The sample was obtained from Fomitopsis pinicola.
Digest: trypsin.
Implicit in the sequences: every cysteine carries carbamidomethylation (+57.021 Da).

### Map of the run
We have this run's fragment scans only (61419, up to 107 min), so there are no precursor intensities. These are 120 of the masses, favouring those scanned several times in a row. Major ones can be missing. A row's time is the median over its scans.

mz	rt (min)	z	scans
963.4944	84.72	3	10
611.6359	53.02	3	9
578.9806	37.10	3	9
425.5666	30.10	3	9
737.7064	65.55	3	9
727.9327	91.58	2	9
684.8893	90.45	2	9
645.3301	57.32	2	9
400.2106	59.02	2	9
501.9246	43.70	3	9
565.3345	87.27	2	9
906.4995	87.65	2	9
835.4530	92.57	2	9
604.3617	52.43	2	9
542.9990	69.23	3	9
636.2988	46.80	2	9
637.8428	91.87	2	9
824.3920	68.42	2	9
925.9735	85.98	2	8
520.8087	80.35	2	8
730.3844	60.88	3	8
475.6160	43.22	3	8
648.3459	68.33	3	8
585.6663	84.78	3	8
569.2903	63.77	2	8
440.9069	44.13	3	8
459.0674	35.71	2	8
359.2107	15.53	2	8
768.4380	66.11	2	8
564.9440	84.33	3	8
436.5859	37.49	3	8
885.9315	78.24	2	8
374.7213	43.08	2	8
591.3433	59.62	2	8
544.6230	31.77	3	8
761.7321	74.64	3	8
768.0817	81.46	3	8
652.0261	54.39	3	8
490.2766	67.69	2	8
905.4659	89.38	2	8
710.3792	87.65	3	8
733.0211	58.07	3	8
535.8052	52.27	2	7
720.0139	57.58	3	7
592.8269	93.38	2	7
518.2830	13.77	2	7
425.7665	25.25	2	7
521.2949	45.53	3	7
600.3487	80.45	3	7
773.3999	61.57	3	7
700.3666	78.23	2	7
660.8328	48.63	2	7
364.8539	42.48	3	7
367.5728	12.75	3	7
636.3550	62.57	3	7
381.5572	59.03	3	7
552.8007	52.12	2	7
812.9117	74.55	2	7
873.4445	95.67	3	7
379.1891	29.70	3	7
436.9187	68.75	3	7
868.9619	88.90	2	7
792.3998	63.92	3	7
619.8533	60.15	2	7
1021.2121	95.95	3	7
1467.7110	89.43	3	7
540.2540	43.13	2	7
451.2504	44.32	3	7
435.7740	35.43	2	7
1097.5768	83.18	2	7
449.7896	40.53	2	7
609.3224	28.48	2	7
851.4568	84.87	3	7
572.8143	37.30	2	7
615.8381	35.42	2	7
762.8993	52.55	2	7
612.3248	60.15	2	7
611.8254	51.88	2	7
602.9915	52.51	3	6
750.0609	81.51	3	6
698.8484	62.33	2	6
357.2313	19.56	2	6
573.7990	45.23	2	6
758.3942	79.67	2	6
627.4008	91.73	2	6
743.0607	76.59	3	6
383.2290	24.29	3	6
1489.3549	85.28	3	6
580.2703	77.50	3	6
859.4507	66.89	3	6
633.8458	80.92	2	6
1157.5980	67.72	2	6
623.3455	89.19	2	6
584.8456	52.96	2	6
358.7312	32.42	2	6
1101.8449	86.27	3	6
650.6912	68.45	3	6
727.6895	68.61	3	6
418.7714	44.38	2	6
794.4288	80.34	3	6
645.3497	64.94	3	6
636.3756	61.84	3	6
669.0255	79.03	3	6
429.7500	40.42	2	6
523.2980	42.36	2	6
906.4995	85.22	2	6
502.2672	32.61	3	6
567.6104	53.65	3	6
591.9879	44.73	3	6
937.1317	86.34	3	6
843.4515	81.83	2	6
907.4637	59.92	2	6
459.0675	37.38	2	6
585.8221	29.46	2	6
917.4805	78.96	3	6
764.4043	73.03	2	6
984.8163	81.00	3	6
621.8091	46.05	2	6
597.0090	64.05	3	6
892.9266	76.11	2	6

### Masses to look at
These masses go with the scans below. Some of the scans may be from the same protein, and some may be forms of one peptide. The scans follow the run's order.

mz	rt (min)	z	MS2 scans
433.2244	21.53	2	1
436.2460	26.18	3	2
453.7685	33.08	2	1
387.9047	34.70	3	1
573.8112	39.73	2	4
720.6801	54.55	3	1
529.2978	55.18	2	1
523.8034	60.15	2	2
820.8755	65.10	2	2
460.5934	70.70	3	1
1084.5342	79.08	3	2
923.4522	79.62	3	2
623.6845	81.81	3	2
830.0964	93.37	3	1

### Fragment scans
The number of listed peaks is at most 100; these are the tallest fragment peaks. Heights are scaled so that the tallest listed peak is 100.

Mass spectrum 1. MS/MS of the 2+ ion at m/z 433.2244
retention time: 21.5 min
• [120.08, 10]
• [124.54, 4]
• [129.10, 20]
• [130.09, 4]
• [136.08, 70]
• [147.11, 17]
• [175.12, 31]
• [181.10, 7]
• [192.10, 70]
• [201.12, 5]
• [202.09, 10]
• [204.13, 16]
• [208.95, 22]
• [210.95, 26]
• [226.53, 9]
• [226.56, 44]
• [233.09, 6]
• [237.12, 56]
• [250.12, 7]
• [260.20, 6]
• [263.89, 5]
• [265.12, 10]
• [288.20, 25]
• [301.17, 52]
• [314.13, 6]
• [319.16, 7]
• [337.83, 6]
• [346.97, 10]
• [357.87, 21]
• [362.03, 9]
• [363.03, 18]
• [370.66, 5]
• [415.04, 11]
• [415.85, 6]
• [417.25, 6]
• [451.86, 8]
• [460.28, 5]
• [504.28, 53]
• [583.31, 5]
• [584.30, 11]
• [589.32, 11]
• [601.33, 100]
Ion assignments:
  175.12 y1 +R
  288.20 y2 +L
  417.25 y3 +E
  504.28 y4 +S
  601.33 y5 +P
  301.17 y5++
  265.12 b2 +YT
  584.30 y5-NH3
  237.12 a2
  314.13 internal PSE
  136.08 imm Y
Putative peptide: YTPSELR
Assignment confidence: 99%
Runners-up: none close
Protein: Sulfate adenylyltransferase (MET3, S8FH60, Fomitopsis schrenkii)

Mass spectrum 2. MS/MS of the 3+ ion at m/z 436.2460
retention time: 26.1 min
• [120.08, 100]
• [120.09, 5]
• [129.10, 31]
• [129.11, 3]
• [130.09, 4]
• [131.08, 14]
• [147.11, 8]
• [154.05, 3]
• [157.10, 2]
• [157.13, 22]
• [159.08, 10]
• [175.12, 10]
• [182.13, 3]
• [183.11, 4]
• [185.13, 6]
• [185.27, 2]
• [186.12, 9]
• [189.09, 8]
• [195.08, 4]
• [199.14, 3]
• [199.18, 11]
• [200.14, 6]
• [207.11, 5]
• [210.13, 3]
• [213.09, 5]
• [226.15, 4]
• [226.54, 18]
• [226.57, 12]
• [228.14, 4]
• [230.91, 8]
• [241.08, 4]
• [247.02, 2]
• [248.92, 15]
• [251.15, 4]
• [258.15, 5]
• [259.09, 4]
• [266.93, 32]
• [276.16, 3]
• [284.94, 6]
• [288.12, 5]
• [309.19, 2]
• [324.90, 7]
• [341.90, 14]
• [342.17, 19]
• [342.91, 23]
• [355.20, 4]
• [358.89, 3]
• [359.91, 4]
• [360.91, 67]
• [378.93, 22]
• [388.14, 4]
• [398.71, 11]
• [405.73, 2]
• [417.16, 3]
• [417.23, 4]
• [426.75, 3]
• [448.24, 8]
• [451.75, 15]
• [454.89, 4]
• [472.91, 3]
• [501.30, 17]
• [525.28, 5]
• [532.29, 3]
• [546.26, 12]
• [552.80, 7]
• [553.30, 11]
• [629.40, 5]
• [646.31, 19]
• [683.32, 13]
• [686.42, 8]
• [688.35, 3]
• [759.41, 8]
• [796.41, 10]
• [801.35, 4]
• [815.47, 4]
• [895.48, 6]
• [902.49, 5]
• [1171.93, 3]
Ion assignments:
  175.12 y1 +R
  417.23 y4 +QGG
  546.26 y5 +E
  683.32 y6 +H
  342.17 y6++
  796.41 y7 +L
  398.71 y7++
  895.48 y8 +V
  448.24 y8++
  185.13 b2 +AL
  552.80 y10-H2O++
  553.30 y10-NH3++
  157.13 a2
  129.11 imm R
Putative peptide: ALQVVLHEQGGR
Assignment confidence: 99%
Runners-up: none close
Protein: Sulfate adenylyltransferase (MET3, S8FH60, Fomitopsis schrenkii)

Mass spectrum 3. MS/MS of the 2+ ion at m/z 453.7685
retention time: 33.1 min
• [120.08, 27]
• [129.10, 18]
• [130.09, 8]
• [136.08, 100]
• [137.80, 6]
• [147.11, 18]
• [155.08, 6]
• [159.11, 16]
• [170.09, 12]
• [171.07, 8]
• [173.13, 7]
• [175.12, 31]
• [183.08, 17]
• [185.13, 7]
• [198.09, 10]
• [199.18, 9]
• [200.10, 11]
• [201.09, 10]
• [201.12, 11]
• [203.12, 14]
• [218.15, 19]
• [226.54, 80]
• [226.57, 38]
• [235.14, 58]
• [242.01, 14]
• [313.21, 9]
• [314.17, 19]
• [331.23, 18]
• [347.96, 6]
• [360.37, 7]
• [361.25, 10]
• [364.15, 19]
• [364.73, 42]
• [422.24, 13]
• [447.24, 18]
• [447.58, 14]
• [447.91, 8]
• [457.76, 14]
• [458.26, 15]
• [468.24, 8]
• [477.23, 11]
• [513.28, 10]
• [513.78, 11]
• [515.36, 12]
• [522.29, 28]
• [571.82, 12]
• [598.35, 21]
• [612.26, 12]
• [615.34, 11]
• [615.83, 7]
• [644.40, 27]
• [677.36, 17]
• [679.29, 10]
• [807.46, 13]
Ion assignments:
  147.11 y1 +K
  218.15 y2 +A
  331.23 y3 +I
  515.36 y5 +AI
  644.40 y6 +E
  807.46 y7 +Y
  129.10 y1-H2O
  130.09 y1-NH3
  201.12 y2-NH3
  235.14 a2
  314.17 internal EAI
  364.15 internal YEA
  477.23 internal YEAI
  136.08 imm Y
Putative peptide: VYEAIIAK
Assignment confidence: 99%
Runners-up: none close
Protein: Sulfate adenylyltransferase (MET3, S8FH60, Fomitopsis schrenkii)

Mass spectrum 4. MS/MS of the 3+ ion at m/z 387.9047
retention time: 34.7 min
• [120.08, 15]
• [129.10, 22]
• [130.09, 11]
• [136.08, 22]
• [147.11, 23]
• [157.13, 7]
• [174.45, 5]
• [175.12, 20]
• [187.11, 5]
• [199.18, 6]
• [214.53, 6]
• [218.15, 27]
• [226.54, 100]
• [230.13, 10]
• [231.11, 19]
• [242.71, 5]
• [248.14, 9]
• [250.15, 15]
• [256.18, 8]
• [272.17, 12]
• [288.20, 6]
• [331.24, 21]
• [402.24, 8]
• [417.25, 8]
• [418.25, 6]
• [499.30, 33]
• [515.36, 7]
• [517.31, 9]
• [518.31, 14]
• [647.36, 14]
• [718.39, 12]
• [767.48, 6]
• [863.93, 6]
Relative to scan 3, this peptide measures about 255.17 Da heavier. Recurring here: scan 3's y1, y2, y3 and y5.
Ion assignments:
  147.11 y1 +K
  218.15 y2 +A
  331.24 y3 +I
  515.36 y5 +AI
  256.18 b2 +VR
  518.31 b4 +VY
  647.36 b5 +E
  718.39 b6 +A
  129.10 y1-H2O
  130.09 y1-NH3
  120.08 b2-NH3++
  499.30 b9-H2O++
  136.08 imm Y
Putative peptide: VRVYEAIIAK
Assignment confidence: 99%
Runners-up: none close
Protein: Sulfate adenylyltransferase (MET3, S8FH60, Fomitopsis schrenkii)

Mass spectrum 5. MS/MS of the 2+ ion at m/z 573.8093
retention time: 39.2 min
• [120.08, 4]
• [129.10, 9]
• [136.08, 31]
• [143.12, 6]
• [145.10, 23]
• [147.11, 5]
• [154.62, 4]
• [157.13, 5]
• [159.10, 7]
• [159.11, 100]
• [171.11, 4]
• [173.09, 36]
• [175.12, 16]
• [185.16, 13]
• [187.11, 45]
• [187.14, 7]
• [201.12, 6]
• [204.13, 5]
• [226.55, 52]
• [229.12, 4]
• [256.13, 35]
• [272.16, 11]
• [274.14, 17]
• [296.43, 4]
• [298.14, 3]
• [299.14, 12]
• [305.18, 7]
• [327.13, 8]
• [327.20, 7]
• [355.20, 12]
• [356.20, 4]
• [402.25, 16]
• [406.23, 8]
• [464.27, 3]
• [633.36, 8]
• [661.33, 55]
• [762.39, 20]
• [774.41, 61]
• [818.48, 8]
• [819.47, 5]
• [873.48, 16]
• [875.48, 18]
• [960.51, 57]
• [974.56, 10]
Ion assignments:
  175.12 y1 +R
  402.25 y3 +NI
  661.33 y6 +SGD
  774.41 y7 +L
  873.48 y8 +V
  960.51 y9 +S
  187.11 b2 +SV
  274.14 b3 +S
  256.13 b3-H2O
  355.20 b4-H2O
  159.11 a2
  201.12 internal LS
Putative peptide: SVSVLSGDNIR
Assignment confidence: 99%
Runners-up: none close
Protein: Sulfate adenylyltransferase (MET3, S8FH60, Fomitopsis schrenkii)

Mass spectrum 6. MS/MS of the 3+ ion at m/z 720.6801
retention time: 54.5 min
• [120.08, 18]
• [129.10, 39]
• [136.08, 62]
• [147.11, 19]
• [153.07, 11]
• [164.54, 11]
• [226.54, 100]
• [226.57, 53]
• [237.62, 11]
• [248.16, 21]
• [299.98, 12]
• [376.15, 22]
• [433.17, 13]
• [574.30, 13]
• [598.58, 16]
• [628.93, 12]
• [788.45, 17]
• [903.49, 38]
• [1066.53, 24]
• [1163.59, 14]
Ion assignments:
  147.11 y1 +K
  248.16 y2 +T
  788.45 y7
  1066.53 y9 +YD
  1163.59 y10 +P
  129.10 y1-H2O
  376.15 internal PYD
  120.08 imm F
  136.08 imm Y
Putative peptide: NSQGKDFYGPYDAQELVTK
Assignment confidence: 90%
Runners-up: none close
Protein: Sulfate adenylyltransferase (MET3, S8FH60, Fomitopsis schrenkii)

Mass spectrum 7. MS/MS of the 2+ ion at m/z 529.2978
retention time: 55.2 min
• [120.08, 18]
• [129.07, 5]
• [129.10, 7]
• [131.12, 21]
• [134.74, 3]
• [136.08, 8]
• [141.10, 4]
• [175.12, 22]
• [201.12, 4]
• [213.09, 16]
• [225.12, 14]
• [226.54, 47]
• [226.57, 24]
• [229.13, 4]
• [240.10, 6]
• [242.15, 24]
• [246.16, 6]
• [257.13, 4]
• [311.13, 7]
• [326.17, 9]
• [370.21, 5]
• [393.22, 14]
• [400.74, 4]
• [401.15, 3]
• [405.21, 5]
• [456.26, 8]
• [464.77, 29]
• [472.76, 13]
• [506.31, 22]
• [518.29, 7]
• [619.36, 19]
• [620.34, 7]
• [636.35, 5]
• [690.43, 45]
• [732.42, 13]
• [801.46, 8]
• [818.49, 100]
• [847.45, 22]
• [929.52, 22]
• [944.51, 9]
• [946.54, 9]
Ion assignments:
  175.12 y1 +R
  405.21 y3 +TE
  518.29 y4 +L
  732.42 y6 +IT
  847.45 y7 +D
  944.51 y8 +P
  472.76 y8++
  326.17 b3 +LPD
Putative peptide: LPDITLTER
Assignment confidence: 99%
Runners-up: none close
Protein: Sulfate adenylyltransferase (MET3, S8FH60, Fomitopsis schrenkii)

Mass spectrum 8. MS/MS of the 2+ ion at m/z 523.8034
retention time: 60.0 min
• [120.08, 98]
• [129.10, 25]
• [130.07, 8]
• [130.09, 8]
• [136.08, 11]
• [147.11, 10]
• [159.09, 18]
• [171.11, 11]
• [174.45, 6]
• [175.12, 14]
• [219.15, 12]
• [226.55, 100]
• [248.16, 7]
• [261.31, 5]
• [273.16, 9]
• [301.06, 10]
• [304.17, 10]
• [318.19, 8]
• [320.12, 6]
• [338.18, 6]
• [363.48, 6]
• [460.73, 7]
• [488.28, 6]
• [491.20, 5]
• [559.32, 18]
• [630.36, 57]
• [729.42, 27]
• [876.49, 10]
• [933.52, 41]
Ion assignments:
  175.12 y1 +R
  630.36 y6
  729.42 y7 +V
  876.49 y8 +F
  933.52 y9 +G
  171.11 b2 +IG
  318.19 b3 +F
  488.28 b5 +VA
  559.32 b6 +A
  304.17 internal GFV
  120.08 imm F
Putative peptide: IGFVAAELAR
Assignment confidence: 99%
Runners-up: none close
Protein: Sulfate adenylyltransferase (MET3, S8FH60, Fomitopsis schrenkii)

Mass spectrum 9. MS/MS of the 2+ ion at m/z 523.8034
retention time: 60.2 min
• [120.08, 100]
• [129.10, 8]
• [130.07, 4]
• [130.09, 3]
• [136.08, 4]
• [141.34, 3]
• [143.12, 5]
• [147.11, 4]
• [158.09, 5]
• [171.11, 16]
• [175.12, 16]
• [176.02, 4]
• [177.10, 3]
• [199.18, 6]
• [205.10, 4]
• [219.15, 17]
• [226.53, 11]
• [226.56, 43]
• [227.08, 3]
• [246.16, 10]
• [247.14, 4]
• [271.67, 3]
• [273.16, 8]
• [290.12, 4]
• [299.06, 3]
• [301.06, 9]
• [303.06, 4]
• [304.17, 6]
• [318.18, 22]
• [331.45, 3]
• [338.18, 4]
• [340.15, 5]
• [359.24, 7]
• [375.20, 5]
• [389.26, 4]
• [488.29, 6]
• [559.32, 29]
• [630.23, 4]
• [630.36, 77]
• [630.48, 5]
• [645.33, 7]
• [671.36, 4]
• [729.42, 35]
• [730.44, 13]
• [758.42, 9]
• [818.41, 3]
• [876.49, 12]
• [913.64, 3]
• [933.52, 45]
Same precursor as scan 8 and at about the same time. Recurring here: that scan's b3, b5, b6, y1, y6, y7, y8 and y9.
Ion assignments:
  175.12 y1 +R
  246.16 y2 +A
  359.24 y3 +L
  630.36 y6 +AAE
  729.42 y7 +V
  876.49 y8 +F
  933.52 y9 +G
  171.11 b2 +IG
  318.18 b3 +F
  488.29 b5 +VA
  559.32 b6 +A
  158.09 y1-NH3
  143.12 a2
  177.10 internal GF-CO
  205.10 internal GF
  219.15 internal FV-CO
  247.14 internal FV
  304.17 internal GFV
  375.20 internal GFVA
  120.08 imm F
Putative peptide: IGFVAAELAR
Assignment confidence: 99%
Runners-up: none close
Protein: Sulfate adenylyltransferase (MET3, S8FH60, Fomitopsis schrenkii)

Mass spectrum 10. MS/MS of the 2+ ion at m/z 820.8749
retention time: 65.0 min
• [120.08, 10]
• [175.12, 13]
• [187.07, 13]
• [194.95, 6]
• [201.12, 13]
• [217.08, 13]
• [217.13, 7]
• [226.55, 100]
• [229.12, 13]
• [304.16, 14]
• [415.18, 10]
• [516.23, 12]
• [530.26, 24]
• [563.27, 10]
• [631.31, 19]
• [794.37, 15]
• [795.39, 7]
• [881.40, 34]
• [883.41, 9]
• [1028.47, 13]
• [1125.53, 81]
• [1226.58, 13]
Ion assignments:
  175.12 y1 +R
  304.16 y2 +E
  530.26 y4 +PE
  631.31 y5 +T
  794.37 y6 +Y
  881.40 y7 +S
  1028.47 y8 +F
  1125.53 y9 +P
  563.27 y9++
  1226.58 y10 +T
  187.07 b2 +AD
  415.18 b4 +LD
  516.23 b5 +T
  201.12 internal DL-CO
  217.08 internal DT
  229.12 internal DL
  120.08 imm F
Putative peptide: ADLDTPFSYTPEER
Assignment confidence: 99%
Runners-up: none close
Protein: Sulfate adenylyltransferase (MET3, S8FH60, Fomitopsis schrenkii)

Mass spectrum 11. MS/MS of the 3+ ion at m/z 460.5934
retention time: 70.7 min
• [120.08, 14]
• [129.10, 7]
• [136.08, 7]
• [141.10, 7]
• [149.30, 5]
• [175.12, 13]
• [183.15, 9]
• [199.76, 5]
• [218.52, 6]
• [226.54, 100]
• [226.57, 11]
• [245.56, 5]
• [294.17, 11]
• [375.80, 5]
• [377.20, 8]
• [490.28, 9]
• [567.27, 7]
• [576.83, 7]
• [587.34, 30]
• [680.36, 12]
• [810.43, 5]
Ion assignments:
  175.12 y1 +R
  377.20 y3 +AM
  490.28 y4 +L
  587.34 y5 +P
  294.17 y5++
  567.27 b6
  680.36 b7 +L
Putative peptide: GMGHLALLPLAMR
Assignment confidence: 99%
Runners-up: none close
Protein: Sulfate adenylyltransferase (MET3, S8FH60, Fomitopsis schrenkii)

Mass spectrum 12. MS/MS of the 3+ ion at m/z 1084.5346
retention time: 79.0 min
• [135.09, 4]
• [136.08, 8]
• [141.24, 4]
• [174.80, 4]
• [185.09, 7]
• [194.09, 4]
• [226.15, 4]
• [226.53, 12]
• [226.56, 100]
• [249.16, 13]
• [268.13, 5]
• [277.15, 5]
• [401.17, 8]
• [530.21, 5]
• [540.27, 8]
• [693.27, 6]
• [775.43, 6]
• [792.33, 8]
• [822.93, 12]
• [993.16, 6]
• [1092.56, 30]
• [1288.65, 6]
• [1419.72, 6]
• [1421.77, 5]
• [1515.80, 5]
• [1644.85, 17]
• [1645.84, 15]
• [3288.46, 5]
Ion assignments:
  775.43 y7
  1419.72 y13
  1644.85 y15 +PK
  822.93 y15++
  1092.56 y20++
  277.15 b2 +YL
  249.16 a2
  401.17 internal PSTD
  530.21 internal PSTDE
  540.27 internal PVDEV
  136.08 imm Y
Putative peptide: YLPSTDEYVPVDEVPKGEETLDISGTELR
Assignment confidence: 60%
Runners-up: something unlisted (prob. 40%)
Protein: Sulfate adenylyltransferase (MET3, S8FH60, Fomitopsis schrenkii), if the peptide is right

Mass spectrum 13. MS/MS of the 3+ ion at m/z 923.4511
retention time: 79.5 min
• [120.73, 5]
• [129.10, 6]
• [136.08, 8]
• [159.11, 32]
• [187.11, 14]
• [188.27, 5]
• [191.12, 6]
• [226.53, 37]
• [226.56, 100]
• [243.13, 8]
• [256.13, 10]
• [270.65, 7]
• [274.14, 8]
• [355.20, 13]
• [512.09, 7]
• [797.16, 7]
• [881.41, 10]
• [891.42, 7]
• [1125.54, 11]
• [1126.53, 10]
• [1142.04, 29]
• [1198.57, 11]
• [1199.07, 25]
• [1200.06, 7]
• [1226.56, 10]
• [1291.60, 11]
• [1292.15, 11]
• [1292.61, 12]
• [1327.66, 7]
Relative to scan 10, this peptide measures about 1127.60 Da heavier. Recurring here: scan 10's y7, y9 and y10.
Ion assignments:
  881.41 y7
  1125.54 y9 +PF
  1226.56 y10 +T
  1142.04 y20++
  1198.57 y21++ +L
  1291.60 y23++ +SV
  187.11 b2 +SV
  274.14 b3 +S
  256.13 b3-H2O
  355.20 b4-H2O
  159.11 a2
  136.08 imm Y
  1199.07 y21++ isotope
Putative peptide: SVSVLSGDNIRADLDTPFSYTPEER
Assignment confidence: 90%
Runners-up: none close
Protein: Sulfate adenylyltransferase (MET3, S8FH60, Fomitopsis schrenkii)

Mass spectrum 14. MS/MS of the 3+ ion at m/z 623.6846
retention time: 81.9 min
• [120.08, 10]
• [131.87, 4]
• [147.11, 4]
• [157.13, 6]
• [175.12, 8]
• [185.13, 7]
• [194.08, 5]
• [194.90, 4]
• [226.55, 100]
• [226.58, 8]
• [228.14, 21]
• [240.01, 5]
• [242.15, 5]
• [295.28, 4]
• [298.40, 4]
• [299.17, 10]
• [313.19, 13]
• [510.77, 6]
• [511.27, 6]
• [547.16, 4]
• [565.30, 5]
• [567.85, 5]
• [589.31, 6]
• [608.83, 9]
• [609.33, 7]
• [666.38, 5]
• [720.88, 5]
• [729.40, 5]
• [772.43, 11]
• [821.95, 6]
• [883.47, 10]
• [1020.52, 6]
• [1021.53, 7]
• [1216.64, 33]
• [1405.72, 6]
Ion assignments:
  175.12 y1 +R
  883.47 y7
  1020.52 y8 +H
  510.77 y8++
  1216.64 y10 +PV
  608.83 y10++
  729.40 y12++ +QL
  228.14 b2 +VQ
  299.17 b3 +A
  720.88 y12-NH3++
  313.19 internal QAI
  120.08 imm F
  511.27 y8++ isotope
  1021.53 y8 isotope
Putative peptide: VQAIQLPVHFDYVALR
Assignment confidence: 90%
Runners-up: none close
Protein: Sulfate adenylyltransferase (MET3, S8FH60, Fomitopsis schrenkii)

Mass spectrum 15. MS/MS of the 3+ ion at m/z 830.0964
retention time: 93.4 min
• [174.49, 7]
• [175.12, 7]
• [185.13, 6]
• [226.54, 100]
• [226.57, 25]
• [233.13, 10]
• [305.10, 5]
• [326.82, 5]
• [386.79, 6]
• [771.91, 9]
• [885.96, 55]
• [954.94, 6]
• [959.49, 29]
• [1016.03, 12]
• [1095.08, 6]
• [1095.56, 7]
Ion assignments:
  175.12 y1 +R
  771.91 y13++
  885.96 y15++ +PM
  959.49 y16++ +F
  1016.03 y17++ +L
  1095.08 y19++ +GT
  185.13 b2 +LA
Putative peptide: LADGTLFPMPITLDVSREDIER
Assignment confidence: 90%
Runners-up: none close
Protein: Sulfate adenylyltransferase (MET3, S8FH60, Fomitopsis schrenkii)

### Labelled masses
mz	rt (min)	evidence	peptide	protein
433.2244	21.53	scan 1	YTPSELR	MET3
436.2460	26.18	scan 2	ALQVVLHEQGGR	MET3
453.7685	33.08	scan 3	VYEAIIAK	MET3
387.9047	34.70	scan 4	VRVYEAIIAK	MET3
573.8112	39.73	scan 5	SVSVLSGDNIR	MET3
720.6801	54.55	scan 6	NSQGKDFYGPYDAQELVTK	MET3
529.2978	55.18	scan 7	LPDITLTER	MET3
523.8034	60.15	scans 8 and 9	IGFVAAELAR	MET3
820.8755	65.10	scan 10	ADLDTPFSYTPEER	MET3
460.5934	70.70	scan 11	GMGHLALLPLAMR	MET3
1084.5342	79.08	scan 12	YLPSTDEYVPVDEVPKGEETLDISGTELR (uncertain)	MET3, if the peptide is right
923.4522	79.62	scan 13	SVSVLSGDNIRADLDTPFSYTPEER	MET3
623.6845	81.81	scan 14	VQAIQLPVHFDYVALR	MET3
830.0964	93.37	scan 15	LADGTLFPMPITLDVSREDIER	MET3

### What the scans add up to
- Scans 1, 2, 3, 4, 5, 6, 7, 8, 9, 10, 11, 13, 14 and 15: 13 peptides of Sulfate adenylyltransferase (MET3, S8FH60, Fomitopsis schrenkii). These scans cover residues 31-39, 73-94, 161-183, 242-251, 255-267, 301-319, 416-452 and 459-468 of its 575 residues. Scan 12 may belong here too.